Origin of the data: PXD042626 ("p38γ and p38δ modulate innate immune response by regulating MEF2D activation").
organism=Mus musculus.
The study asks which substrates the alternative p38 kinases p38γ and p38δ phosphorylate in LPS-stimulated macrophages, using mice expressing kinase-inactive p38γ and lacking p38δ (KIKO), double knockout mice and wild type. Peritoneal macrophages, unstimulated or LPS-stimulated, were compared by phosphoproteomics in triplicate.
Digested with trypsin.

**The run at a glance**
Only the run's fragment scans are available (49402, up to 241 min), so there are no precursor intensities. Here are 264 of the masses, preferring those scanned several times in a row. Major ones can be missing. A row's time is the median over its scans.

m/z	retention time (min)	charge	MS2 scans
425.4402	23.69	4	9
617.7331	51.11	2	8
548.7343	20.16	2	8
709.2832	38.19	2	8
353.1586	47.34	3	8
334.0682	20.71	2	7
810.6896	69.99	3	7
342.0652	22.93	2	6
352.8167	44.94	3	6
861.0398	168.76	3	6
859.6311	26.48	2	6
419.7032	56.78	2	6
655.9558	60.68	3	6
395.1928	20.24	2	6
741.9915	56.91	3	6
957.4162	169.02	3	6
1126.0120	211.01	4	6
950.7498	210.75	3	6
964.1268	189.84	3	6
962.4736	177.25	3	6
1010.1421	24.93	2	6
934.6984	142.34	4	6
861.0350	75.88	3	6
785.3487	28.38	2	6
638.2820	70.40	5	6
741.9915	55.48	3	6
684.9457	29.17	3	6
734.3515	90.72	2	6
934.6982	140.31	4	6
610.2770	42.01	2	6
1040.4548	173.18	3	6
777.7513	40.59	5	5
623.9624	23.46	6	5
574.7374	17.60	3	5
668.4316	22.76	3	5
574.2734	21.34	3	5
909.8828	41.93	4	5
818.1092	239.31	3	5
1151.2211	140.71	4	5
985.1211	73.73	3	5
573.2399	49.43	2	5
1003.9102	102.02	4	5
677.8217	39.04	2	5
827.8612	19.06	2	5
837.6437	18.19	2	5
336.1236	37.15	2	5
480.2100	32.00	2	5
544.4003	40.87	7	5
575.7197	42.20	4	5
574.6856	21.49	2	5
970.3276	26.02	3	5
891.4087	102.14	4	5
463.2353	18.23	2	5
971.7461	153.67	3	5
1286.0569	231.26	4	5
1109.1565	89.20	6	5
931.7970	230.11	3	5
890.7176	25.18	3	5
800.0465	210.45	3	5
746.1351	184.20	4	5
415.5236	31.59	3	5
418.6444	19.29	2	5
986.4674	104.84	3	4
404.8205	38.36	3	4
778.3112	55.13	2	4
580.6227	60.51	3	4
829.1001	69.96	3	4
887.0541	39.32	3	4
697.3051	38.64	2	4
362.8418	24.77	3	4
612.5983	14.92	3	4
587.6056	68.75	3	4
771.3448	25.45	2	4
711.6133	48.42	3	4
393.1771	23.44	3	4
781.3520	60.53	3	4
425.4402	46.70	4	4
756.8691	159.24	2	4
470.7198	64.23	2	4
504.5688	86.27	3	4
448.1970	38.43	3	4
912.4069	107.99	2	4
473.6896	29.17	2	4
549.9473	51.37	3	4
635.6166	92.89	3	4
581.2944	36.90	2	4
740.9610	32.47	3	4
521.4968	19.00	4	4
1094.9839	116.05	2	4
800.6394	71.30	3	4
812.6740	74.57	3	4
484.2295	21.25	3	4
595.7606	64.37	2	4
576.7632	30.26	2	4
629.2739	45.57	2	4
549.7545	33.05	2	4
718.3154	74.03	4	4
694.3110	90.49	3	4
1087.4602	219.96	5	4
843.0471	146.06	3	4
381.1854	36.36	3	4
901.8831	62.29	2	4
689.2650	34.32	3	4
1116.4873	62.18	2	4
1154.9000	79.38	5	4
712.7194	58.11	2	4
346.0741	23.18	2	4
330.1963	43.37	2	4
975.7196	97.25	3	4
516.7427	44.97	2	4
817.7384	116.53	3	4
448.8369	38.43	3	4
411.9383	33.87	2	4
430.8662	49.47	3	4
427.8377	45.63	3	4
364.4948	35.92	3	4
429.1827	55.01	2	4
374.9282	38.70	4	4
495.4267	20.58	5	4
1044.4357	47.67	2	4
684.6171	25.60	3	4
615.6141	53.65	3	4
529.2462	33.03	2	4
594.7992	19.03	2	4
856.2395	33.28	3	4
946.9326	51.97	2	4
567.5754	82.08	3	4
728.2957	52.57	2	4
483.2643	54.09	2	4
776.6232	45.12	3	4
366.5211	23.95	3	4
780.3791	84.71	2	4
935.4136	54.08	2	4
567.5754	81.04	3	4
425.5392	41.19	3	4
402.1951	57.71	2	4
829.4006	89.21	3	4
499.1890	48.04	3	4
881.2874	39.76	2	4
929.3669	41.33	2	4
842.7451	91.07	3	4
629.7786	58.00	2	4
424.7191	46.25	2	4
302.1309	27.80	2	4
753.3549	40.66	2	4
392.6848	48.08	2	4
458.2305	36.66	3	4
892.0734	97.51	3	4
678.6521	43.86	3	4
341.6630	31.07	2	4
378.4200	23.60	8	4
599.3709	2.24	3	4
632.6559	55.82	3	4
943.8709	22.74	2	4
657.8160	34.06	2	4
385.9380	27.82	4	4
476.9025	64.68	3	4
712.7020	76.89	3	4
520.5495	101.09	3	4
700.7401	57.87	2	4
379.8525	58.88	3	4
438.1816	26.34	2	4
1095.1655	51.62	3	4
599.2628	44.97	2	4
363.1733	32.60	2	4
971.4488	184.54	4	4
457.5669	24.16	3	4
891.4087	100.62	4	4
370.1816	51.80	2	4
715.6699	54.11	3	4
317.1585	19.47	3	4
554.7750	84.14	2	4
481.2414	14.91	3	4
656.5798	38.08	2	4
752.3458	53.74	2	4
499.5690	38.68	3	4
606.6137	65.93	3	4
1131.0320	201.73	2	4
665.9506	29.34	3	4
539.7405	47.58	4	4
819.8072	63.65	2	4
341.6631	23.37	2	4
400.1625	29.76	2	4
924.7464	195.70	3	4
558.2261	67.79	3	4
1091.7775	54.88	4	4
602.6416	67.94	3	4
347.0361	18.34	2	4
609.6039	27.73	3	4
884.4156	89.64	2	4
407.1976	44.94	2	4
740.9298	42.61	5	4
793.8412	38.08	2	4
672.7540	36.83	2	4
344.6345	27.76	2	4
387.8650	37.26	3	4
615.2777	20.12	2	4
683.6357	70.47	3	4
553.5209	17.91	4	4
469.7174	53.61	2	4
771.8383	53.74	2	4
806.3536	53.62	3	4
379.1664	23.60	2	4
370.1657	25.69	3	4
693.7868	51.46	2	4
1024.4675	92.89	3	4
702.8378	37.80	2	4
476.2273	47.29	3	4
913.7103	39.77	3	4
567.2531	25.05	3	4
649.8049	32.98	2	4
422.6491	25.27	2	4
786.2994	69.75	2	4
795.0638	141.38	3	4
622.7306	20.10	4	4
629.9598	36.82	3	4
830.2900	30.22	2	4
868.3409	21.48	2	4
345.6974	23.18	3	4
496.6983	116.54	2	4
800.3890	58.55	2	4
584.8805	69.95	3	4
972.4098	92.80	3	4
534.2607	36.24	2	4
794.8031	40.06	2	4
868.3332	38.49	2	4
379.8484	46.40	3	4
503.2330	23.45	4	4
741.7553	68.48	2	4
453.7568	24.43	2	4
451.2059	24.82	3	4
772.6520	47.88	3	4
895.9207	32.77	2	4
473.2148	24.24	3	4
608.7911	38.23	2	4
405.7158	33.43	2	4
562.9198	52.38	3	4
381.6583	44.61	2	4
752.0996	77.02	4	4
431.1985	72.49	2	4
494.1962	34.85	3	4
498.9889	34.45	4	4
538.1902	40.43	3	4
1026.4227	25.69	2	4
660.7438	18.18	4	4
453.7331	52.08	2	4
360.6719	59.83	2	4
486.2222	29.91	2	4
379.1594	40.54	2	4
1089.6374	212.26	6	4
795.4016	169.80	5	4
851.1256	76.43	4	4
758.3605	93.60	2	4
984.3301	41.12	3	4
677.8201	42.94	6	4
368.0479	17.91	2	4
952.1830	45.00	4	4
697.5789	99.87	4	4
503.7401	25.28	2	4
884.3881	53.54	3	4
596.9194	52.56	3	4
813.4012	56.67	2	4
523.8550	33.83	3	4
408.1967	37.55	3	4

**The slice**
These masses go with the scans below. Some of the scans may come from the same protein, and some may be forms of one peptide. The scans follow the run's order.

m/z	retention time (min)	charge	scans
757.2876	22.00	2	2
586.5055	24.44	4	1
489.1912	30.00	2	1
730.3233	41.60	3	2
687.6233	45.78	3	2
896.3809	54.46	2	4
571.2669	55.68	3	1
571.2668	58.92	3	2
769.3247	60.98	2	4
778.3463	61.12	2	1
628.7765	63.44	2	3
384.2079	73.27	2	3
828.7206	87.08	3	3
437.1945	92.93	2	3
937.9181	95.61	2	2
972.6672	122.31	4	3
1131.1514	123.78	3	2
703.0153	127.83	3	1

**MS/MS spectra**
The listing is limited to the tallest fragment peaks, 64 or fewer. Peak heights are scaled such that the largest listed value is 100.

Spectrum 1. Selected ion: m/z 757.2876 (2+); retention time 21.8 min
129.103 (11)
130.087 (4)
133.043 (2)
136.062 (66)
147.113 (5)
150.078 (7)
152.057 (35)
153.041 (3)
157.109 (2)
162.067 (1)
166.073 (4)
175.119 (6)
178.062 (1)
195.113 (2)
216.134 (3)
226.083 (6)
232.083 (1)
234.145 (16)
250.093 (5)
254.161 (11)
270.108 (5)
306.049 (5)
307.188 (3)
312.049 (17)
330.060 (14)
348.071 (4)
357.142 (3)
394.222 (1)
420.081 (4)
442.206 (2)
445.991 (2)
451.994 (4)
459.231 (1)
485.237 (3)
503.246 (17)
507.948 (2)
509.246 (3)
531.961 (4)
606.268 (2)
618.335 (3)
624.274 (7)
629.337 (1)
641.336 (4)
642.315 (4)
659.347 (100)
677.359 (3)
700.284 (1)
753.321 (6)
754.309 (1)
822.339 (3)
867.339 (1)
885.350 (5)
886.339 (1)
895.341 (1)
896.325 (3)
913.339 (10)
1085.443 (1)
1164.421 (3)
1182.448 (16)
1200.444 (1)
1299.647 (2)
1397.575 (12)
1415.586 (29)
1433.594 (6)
Peak assignments: none
Putative peptide: no confident match

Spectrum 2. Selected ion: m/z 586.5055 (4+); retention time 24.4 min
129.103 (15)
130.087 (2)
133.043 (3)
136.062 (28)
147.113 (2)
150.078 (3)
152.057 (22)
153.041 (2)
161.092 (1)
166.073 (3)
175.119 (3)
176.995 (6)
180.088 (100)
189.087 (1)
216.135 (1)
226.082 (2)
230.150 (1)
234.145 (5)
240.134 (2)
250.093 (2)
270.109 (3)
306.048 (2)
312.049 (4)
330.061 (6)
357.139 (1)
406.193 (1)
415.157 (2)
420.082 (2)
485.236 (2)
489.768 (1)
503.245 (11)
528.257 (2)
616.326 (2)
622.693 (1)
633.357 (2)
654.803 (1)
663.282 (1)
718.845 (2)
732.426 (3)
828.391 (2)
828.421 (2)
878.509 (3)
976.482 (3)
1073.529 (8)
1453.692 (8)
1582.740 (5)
Peak assignments: 147.113 -> y1; 234.145 -> y2; 406.193 -> y4; 503.245 -> y5; 663.282 -> y6; 129.103 -> y1-H2O; 130.087 -> y1-NH3; 216.135 -> y2-H2O; 485.236 -> y5-H2O; 240.134 -> b2-NH3; 1453.692 -> b14-H3PO4; 1582.740 -> b15-H3PO4; 133.043 -> imm C(cam)
Putative peptide: KQGSEATKRPAS(+79.97)DDEC(+57.02)PGDSK
Probability: 45%
Alternative assignments: KQGS(+79.97)EATKRPASDDEC(+57.02)PGDSK (25%); KQGSEAT(+79.97)KRPASDDEC(+57.02)PGDSK (20%)
Protein: E3 ubiquitin-protein ligase UHRF2 (Uhrf2, Q7TMI3)

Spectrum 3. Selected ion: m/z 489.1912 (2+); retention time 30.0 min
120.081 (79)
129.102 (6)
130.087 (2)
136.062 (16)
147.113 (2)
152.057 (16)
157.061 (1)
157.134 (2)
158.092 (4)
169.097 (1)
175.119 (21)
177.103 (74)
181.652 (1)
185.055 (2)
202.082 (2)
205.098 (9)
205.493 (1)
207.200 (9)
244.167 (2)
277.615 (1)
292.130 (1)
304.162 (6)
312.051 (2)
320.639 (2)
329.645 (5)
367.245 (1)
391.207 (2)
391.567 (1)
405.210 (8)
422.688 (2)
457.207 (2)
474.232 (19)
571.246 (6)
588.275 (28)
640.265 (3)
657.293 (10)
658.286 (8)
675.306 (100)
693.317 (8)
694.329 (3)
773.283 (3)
Peak assignments: 175.119 -> y1; 304.162 -> y2; 405.210 -> y3; 773.283 -> y6; 205.098 -> b2; 292.130 -> b3; 158.092 -> y1-NH3; 474.232 -> y4-H3PO4; 588.275 -> y5-H3PO4; 675.306 -> y6-H3PO4; 177.103 -> a2; 202.082 -> internal SN; 120.081 -> imm F
Putative peptide: GFSNS(+79.97)TER
Probability: 98%
Protein: Inactive tyrosine-protein kinase PEAK1 (Peak1, Q69Z38)

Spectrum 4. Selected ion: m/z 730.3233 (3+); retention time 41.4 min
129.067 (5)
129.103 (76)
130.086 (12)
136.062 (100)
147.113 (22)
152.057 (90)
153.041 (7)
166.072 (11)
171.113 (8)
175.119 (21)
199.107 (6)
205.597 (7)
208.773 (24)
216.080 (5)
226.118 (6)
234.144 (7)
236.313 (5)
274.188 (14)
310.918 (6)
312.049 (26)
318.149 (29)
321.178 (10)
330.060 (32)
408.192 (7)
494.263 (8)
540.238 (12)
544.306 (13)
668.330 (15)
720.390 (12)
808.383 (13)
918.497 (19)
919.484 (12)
Peak assignments: 147.113 -> y1; 234.144 -> y2; 321.178 -> y3; 720.390 -> y7; 918.497 -> y9; 540.238 -> b4; 668.330 -> b5; 129.103 -> y1-H2O; 130.086 -> y1-NH3; 494.263 -> y10-H3PO4++; 226.118 -> b2-NH3; 808.383 -> b7-H3PO4
Putative peptide: KNC(+57.02)HKS(+79.97)APTS(+79.97)PTATNISSK
Probability: 70%
Alternative assignments: KNC(+57.02)HKSAPT(+79.97)S(+79.97)PTATNISSK (20%); KNC(+57.02)HKS(+79.97)APT(+79.97)SPTATNISSK (5%)
Protein: Inactive tyrosine-protein kinase PEAK1 (Peak1, Q69Z38)

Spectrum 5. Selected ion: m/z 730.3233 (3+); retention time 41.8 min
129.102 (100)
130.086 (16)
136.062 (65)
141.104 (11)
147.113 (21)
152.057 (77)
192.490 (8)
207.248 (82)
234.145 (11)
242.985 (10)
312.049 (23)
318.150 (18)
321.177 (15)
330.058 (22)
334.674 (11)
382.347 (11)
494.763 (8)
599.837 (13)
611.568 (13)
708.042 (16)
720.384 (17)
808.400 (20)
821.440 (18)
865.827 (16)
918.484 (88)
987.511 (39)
Peak assignments: 147.113 -> y1; 234.145 -> y2; 321.177 -> y3; 720.384 -> y7; 821.440 -> y8; 918.484 -> y9; 334.674 -> b5++; 129.102 -> y1-H2O; 130.086 -> y1-NH3; 987.511 -> y10-H3PO4; 808.400 -> b7-H3PO4
Putative peptide: KNC(+57.02)HKS(+79.97)APTS(+79.97)PTATNISSK
Probability: 80%
Alternative assignments: KNC(+57.02)HKS(+79.97)APT(+79.97)SPTATNISSK (10%); KNC(+57.02)HKSAPT(+79.97)S(+79.97)PTATNISSK (5%)
Protein: Inactive tyrosine-protein kinase PEAK1 (Peak1, Q69Z38)

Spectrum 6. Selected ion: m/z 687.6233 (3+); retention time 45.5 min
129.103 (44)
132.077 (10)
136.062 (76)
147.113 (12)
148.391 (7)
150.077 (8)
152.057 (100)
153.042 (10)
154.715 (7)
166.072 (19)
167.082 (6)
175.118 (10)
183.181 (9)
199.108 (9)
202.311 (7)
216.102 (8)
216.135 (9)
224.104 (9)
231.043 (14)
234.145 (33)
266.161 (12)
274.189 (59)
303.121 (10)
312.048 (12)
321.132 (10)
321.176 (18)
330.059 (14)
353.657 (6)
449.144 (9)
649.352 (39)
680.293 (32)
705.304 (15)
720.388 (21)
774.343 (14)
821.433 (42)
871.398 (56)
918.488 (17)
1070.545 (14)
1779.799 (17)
Peak assignments: 147.113 -> y1; 234.145 -> y2; 321.176 -> y3; 649.352 -> y6; 720.388 -> y7; 821.433 -> y8; 918.488 -> y9; 129.103 -> y1-H2O; 216.135 -> y2-H2O; 680.293 -> b6-H3PO4
Putative peptide: NC(+57.02)HKS(+79.97)APTS(+79.97)PTATNISSK
Probability: 55%
Alternative assignments: NC(+57.02)HKS(+79.97)APT(+79.97)SPTATNISSK (20%); NC(+57.02)HKSAPT(+79.97)S(+79.97)PTATNISSK (10%)
Protein: Inactive tyrosine-protein kinase PEAK1 (Peak1, Q69Z38)

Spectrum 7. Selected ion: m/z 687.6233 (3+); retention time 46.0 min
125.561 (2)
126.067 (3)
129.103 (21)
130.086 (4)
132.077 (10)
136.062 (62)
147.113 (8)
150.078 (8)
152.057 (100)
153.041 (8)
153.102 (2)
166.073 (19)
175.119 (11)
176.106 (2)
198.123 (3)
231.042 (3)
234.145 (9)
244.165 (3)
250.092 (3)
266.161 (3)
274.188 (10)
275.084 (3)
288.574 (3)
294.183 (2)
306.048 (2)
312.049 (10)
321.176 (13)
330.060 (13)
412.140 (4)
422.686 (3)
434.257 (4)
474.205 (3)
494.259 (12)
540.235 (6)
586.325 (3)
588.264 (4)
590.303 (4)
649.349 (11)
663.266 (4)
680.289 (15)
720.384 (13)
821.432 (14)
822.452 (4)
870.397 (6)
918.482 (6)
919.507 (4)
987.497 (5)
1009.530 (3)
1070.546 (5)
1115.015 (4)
Peak assignments: 147.113 -> y1; 234.145 -> y2; 321.176 -> y3; 434.257 -> y4; 649.349 -> y6; 720.384 -> y7; 821.432 -> y8; 918.482 -> y9; 275.084 -> b2; 412.140 -> b3; 540.235 -> b4; 129.103 -> y1-H2O; 130.086 -> y1-NH3; 987.497 -> y10-H3PO4; 494.259 -> y10-H3PO4++; 680.289 -> b6-H3PO4
Putative peptide: NC(+57.02)HKS(+79.97)APTS(+79.97)PTATNISSK
Probability: 90%
Alternative assignments: NC(+57.02)HKSAPT(+79.97)S(+79.97)PTATNISSK (5%)
Protein: Inactive tyrosine-protein kinase PEAK1 (Peak1, Q69Z38)

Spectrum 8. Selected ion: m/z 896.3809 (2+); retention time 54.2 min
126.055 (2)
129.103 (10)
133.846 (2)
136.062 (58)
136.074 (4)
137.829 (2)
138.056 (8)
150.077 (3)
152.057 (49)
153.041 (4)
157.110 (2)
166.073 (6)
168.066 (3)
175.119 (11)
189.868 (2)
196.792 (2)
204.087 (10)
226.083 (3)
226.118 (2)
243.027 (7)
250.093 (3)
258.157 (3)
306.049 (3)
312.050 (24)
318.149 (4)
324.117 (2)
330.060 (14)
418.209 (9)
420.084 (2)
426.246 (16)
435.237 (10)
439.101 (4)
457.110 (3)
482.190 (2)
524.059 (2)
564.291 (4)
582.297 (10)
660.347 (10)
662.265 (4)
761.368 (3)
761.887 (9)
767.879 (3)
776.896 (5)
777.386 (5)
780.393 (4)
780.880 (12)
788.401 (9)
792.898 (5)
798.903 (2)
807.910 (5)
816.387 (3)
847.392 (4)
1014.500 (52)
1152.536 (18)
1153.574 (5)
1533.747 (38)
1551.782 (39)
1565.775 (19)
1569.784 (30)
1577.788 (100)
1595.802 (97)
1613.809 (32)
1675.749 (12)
Peak assignments: 175.119 -> y1; 435.237 -> y3; 660.347 -> y5; 788.401 -> y6; 1014.500 -> y8; 258.157 -> b2; 157.110 -> y1-H2O; 418.209 -> y3-NH3; 426.246 -> b4-H3PO4; 847.392 -> prec-H3PO4++; 136.074 -> imm Y
Putative peptide: RTS(+79.97)VSS(+79.97)PEQPQPYR
Probability: 80%
Alternative assignments: RTSVS(+79.97)S(+79.97)PEQPQPYR (10%); RT(+79.97)SVSS(+79.97)PEQPQPYR (5%)
Protein: DENN domain-containing protein 1A (Dennd1a, Q8K382)

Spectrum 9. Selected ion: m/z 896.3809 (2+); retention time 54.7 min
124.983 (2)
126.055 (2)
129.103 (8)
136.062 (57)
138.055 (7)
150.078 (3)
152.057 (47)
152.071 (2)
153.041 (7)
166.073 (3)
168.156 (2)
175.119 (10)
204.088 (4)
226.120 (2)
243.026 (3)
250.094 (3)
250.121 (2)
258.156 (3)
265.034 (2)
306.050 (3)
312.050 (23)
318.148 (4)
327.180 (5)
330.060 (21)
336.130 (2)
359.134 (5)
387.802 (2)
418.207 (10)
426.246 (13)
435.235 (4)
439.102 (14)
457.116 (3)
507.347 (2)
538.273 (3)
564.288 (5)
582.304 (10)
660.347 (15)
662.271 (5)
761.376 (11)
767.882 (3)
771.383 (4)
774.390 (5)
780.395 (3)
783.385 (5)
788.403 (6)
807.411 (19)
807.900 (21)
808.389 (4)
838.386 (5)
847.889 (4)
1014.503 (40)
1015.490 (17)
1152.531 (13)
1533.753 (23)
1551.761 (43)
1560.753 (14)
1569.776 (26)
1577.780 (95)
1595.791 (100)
Peak assignments: 175.119 -> y1; 435.235 -> y3; 660.347 -> y5; 788.403 -> y6; 1014.503 -> y8; 258.156 -> b2; 418.207 -> y3-NH3; 771.383 -> y6-NH3; 327.180 -> b3-H3PO4; 426.246 -> b4-H3PO4
Putative peptide: RTS(+79.97)VSS(+79.97)PEQPQPYR
Probability: 75%
Alternative assignments: RTS(+79.97)VS(+79.97)SPEQPQPYR (5%); anything else (20%)
Protein: DENN domain-containing protein 1A (Dennd1a, Q8K382), if the peptide is right

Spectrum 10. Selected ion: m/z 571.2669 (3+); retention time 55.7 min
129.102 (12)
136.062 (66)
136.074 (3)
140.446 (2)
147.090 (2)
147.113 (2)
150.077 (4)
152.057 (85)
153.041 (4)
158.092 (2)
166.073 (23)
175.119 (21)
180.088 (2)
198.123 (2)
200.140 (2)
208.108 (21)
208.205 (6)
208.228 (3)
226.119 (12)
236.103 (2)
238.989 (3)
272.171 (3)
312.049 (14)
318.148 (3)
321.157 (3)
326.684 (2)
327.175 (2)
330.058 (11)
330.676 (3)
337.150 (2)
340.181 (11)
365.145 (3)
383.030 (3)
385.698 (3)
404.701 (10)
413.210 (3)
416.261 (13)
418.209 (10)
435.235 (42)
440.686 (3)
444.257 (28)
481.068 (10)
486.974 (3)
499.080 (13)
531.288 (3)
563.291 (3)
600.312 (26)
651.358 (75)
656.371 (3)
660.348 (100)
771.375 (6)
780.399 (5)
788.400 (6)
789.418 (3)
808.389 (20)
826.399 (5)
Peak assignments: 175.119 -> y1; 435.235 -> y3; 563.291 -> y4; 660.348 -> y5; 330.676 -> y5++; 788.400 -> y6; 444.257 -> b4; 531.288 -> b5; 158.092 -> y1-NH3; 321.157 -> y2-NH3; 418.209 -> y3-NH3; 771.375 -> y6-NH3; 327.175 -> b3-H2O; 600.312 -> b6-H3PO4; 826.399 -> b8-H3PO4; 416.261 -> a4; 136.074 -> imm Y
Putative peptide: RTSVSS(+79.97)PEQPQPYR
Probability: 98%
Protein: DENN domain-containing protein 1A (Dennd1a, Q8K382)

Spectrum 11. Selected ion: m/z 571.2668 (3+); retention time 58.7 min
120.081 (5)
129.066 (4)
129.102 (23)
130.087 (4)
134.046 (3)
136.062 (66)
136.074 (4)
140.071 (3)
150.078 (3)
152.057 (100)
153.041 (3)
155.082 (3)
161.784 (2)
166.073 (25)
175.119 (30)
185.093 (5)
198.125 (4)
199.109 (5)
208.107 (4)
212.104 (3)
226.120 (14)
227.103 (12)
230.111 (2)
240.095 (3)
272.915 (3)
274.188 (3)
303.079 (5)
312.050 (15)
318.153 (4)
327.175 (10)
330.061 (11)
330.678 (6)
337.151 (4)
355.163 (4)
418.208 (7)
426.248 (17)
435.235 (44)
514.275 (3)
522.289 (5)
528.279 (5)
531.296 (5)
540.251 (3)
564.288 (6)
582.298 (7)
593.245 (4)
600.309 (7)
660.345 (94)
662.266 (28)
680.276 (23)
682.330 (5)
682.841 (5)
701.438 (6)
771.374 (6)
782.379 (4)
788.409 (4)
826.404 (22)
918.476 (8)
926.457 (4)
Peak assignments: 175.119 -> y1; 435.235 -> y3; 660.345 -> y5; 330.678 -> y5++; 788.409 -> y6; 418.208 -> y3-NH3; 771.374 -> y6-NH3; 327.175 -> b3-H3PO4; 426.248 -> b4-H3PO4; 593.245 -> b5-H2O; 600.309 -> b6-H3PO4; 680.276 -> b6-H2O; 826.404 -> b8-H3PO4; 337.151 -> internal PEQ-H2O; 355.163 -> internal PEQ; 136.074 -> imm Y
Putative peptide: RTS(+79.97)VSSPEQPQPYR
Probability: 45%
Alternative assignments: RT(+79.97)SVSSPEQPQPYR (25%); RTSVSS(+79.97)PEQPQPYR (20%)
Protein: DENN domain-containing protein 1A (Dennd1a, Q8K382)

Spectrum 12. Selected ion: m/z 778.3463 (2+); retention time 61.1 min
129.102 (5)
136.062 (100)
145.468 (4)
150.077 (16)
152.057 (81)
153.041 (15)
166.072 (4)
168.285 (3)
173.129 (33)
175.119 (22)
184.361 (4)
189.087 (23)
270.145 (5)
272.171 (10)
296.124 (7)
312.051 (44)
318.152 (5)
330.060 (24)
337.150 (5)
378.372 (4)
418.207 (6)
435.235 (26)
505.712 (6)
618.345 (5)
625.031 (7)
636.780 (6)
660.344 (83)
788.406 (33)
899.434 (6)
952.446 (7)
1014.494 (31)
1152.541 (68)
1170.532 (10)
Relative to scan 10, this peptide measures about 156.10 Da lighter. The peaks in common include that scan's y1, y3, y5 and y6.
Peak assignments: 175.119 -> y1; 435.235 -> y3; 660.344 -> y5; 788.406 -> y6; 1014.494 -> y8; 189.087 -> b2; 418.207 -> y3-NH3; 899.434 -> y7-H2O; 270.145 -> b3-H2O
Putative peptide: TSVSS(+79.97)PEQPQPYR
Probability: 70%
Alternative assignments: TSVS(+79.97)SPEQPQPYR (25%)
Protein: DENN domain-containing protein 1A (Dennd1a, Q8K382)

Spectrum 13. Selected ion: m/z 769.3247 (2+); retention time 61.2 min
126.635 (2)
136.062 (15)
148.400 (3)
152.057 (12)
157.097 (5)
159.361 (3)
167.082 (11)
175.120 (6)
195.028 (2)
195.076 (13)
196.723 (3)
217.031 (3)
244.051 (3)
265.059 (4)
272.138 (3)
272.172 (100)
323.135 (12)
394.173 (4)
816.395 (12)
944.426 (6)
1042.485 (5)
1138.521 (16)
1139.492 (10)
Peak assignments: 175.120 -> y1; 272.172 -> y2; 816.395 -> y7; 944.426 -> y8; 265.059 -> internal PS(+79.97)
Putative peptide: TMPS(+79.97)PQAETQDPR
Probability: 75%
Alternative assignments: T(+79.97)MPSPQAETQDPR (10%)
Protein: DENN domain-containing protein 1A (Dennd1a, Q8K382)

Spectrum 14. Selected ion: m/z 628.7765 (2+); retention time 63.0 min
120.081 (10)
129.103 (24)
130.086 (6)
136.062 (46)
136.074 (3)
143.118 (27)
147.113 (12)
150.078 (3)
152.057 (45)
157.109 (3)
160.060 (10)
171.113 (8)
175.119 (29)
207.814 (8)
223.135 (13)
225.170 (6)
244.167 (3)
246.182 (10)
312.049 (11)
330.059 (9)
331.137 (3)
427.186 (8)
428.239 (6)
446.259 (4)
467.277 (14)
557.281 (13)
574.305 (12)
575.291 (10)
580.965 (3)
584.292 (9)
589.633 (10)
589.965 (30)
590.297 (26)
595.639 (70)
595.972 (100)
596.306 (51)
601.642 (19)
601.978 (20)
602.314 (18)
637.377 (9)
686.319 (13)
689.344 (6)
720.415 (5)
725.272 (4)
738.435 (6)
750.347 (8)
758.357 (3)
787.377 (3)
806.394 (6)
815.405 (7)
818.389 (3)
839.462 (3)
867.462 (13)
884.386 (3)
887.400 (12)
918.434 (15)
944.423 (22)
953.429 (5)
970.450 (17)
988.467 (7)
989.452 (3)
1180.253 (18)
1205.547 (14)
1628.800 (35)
Peak assignments: 147.113 -> y1; 246.182 -> y2; 446.259 -> y4; 689.344 -> y6; 818.389 -> y7; 171.113 -> b2; 129.103 -> y1-H2O; 130.086 -> y1-NH3; 887.400 -> y8-H3PO4; 988.467 -> y9-H3PO4; 143.118 -> a2; 244.167 -> a3
Putative peptide: GITS(+79.97)ENEAEVK
Probability: 80%
Alternative assignments: GIT(+79.97)SENEAEVK (5%)
Protein: Wolframin (Wfs1, P56695)

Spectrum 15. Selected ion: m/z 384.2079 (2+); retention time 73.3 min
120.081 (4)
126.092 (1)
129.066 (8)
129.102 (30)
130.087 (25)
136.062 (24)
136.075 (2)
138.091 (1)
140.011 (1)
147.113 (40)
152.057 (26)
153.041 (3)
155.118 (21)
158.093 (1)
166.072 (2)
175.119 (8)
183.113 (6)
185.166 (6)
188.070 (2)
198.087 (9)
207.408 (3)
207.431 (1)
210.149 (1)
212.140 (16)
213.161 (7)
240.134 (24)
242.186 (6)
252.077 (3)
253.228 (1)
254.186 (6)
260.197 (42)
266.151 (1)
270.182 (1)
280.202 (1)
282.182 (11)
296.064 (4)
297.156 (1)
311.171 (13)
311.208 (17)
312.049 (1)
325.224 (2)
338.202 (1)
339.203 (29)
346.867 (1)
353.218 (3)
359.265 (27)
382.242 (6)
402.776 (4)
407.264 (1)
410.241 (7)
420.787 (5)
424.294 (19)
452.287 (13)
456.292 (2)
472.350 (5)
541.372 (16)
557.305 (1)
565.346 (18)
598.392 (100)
Peak assignments: 147.113 -> y1; 260.197 -> y2; 359.265 -> y3; 472.350 -> y4; 129.066 -> b2; 296.064 -> b3; 129.102 -> y1-H2O; 130.087 -> y1-NH3; 242.186 -> y2-H2O; 541.372 -> y5-H3PO4; 598.392 -> y6-H3PO4; 198.087 -> b3-H3PO4; 311.171 -> b4-H3PO4; 410.241 -> b5-H3PO4; 185.166 -> internal IV-CO; 213.161 -> internal IV
Putative peptide: AGS(+79.97)IVLK
Probability: 99%
Protein: Actin-related protein 2/3 complex subunit 5 (Arpc5, Q9CPW4)

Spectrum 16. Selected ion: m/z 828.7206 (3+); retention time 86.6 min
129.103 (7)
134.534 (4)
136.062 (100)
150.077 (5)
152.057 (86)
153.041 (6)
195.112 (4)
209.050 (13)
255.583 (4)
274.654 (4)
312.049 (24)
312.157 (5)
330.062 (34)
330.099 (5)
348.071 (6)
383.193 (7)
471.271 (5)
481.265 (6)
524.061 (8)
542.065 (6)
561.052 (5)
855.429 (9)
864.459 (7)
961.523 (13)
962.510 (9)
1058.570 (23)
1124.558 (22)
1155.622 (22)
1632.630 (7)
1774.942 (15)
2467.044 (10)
Peak assignments: 471.271 -> y4; 864.459 -> y8; 961.523 -> y9; 481.265 -> y9++; 1058.570 -> y10; 1155.622 -> y11
Putative peptide: (+42.01)-MNSGTPPPS(+79.97)PSGPPPPPAPQPQAR
Probability: 25%
Alternative assignments: (+42.01)-MNSGT(+79.97)PPPSPSGPPPPPAPQPQAR (20%); (+42.01)-MNSGTPPPSPS(+79.97)GPPPPPAPQPQAR (5%); (+42.01)-MNS(+79.97)GTPPPSPSGPPPPPAPQPQAR (5%); anything else (45%)
Protein: Wolframin (Wfs1, P56695), if the peptide is right

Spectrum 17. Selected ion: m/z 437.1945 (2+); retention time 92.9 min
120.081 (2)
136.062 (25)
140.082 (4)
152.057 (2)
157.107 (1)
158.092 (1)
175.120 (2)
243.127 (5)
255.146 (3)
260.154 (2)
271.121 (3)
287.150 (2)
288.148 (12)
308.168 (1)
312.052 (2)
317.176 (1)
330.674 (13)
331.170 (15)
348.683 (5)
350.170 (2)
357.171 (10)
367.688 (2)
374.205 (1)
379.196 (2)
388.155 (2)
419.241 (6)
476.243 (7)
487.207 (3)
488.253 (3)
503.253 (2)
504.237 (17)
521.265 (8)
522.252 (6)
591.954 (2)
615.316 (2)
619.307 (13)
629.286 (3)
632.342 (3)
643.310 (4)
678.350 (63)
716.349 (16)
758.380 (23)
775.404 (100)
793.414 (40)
Peak assignments: none
Putative peptide: no peptide assigned

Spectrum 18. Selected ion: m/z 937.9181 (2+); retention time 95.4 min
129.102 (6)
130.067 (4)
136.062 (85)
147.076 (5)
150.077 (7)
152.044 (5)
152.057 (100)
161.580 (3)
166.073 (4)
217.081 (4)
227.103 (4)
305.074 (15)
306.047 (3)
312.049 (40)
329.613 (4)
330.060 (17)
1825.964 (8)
Peak assignments: 147.076 -> y1
Putative peptide: KPC(+57.02)PYEQALGGDGPEEQ
Probability: 50%
Alternative assignments: anything else (50%)
Protein: Protein unc-93 homolog B1 (Unc93b1, Q8VCW4), if the peptide is right

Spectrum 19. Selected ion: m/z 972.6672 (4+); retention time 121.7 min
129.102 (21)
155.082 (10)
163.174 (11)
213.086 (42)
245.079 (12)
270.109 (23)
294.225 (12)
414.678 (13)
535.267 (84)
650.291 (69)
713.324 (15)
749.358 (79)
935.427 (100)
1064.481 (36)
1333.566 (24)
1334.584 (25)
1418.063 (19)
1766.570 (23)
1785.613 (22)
Peak assignments: 535.267 -> y4; 650.291 -> y5; 749.358 -> y6; 935.427 -> y8; 1064.481 -> y9; 1333.566 -> y12; 155.082 -> internal GP; 213.086 -> internal PD; 245.079 -> internal DE; 270.109 -> internal GPD
Putative peptide: KVDVDEYDENKFVDEEDGGDGQAGPDEGEVDSC(+57.02)LR
Probability: 60%
Alternative assignments: anything else (40%)
Protein: Actin-related protein 2/3 complex subunit 5 (Arpc5, Q9CPW4), if the peptide is right

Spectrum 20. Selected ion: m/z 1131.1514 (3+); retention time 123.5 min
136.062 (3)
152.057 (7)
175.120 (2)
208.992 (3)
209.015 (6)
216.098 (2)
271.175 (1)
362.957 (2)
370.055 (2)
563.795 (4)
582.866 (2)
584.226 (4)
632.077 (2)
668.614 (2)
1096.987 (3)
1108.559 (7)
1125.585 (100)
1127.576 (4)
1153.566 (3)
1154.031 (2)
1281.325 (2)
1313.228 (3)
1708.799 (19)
Peak assignments: 175.120 -> y1; 1125.585 -> y9; 1708.799 -> y14; 216.098 -> b2; 1108.559 -> y9-NH3; 1096.987 -> y18-NH3++
Putative peptide: NTQS(+79.97)EDNAELNSWNPQNEDPPRELC(+57.02)TPR
Probability: 35%
Alternative assignments: NTQSEDNAELNS(+79.97)WNPQNEDPPRELC(+57.02)TPR (20%); anything else (45%)
Protein: Leukocyte immunoglobulin-like receptor subfamily B member 4B (Lilrb4b, Q61450), if the peptide is right

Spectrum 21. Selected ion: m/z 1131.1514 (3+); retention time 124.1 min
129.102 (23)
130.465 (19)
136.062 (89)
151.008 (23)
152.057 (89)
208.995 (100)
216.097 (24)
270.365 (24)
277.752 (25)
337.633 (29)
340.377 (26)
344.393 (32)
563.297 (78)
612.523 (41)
Peak assignments: 563.297 -> y9++; 216.097 -> b2
Putative peptide: NTQS(+79.97)EDNAELNSWNPQNEDPPRELC(+57.02)TPR
Probability: 30%
Alternative assignments: NTQSEDNAELNS(+79.97)WNPQNEDPPRELC(+57.02)TPR (20%); anything else (50%)
Protein: Leukocyte immunoglobulin-like receptor subfamily B member 4B (Lilrb4b, Q61450), if the peptide is right

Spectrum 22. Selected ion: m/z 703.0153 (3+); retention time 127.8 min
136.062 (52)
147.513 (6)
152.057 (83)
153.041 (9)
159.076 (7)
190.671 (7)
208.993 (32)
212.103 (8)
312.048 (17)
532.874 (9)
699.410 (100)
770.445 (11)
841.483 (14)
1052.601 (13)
Peak assignments: 699.410 -> y6; 770.445 -> y7; 841.483 -> y8; 1052.601 -> y10; 212.103 -> b3-H3PO4
Putative peptide: AAS(+79.97)LNYLNQPNAAPLQVSR
Probability: 55%
Alternative assignments: AASLNY(+79.97)LNQPNAAPLQVSR (35%)
Protein: Kinesin light chain 4 (Klc4, Q9DBS5)

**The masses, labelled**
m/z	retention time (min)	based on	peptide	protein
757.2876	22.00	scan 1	unassigned	-
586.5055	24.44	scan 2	KQGSEATKRPAS(+79.97)DDEC(+57.02)PGDSK (site uncertain)	Uhrf2
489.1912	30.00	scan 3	GFSNS(+79.97)TER	Peak1
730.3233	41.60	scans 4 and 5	KNC(+57.02)HKS(+79.97)APTS(+79.97)PTATNISSK (site uncertain)	Peak1
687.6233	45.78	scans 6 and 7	NC(+57.02)HKS(+79.97)APTS(+79.97)PTATNISSK (site uncertain)	Peak1
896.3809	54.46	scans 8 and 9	RTS(+79.97)VSS(+79.97)PEQPQPYR (site uncertain)	Dennd1a
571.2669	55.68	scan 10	RTSVSS(+79.97)PEQPQPYR	Dennd1a
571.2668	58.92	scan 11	RTS(+79.97)VSSPEQPQPYR (site uncertain)	Dennd1a
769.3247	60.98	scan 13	TMPS(+79.97)PQAETQDPR (site uncertain)	Dennd1a
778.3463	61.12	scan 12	TSVSS(+79.97)PEQPQPYR (site uncertain)	Dennd1a
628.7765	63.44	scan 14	GITS(+79.97)ENEAEVK (site uncertain)	Wfs1
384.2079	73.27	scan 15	AGS(+79.97)IVLK	Arpc5
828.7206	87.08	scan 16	(+42.01)-MNSGTPPPS(+79.97)PSGPPPPPAPQPQAR (only a guess)	Wfs1, if the peptide is right
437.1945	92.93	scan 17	unassigned	-
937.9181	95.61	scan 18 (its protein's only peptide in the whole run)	KPC(+57.02)PYEQALGGDGPEEQ (only a guess)	Unc93b1, if the peptide is right (rests on one peptide)
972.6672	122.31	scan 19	KVDVDEYDENKFVDEEDGGDGQAGPDEGEVDSC(+57.02)LR (uncertain)	Arpc5, if the peptide is right
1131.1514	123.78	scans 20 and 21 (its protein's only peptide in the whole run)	NTQS(+79.97)EDNAELNSWNPQNEDPPRELC(+57.02)TPR (only a guess)	Lilrb4b, if the peptide is right (rests on one peptide)
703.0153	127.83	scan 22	AAS(+79.97)LNYLNQPNAAPLQVSR (site uncertain)	Klc4

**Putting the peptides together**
- Scans 3, 4, 5, 6 and 7: 3 peptides of Inactive tyrosine-protein kinase PEAK1 (Peak1, Q69Z38). These scans cover residues 560-578 and 687-694 of its 1735 residues.
- Scans 8, 10, 11, 12 and 13: 3 peptides of DENN domain-containing protein 1A (Dennd1a, Q8K382). These scans cover residues 470-482 and 518-531 of its 1016 residues. Scan 9 may belong here too.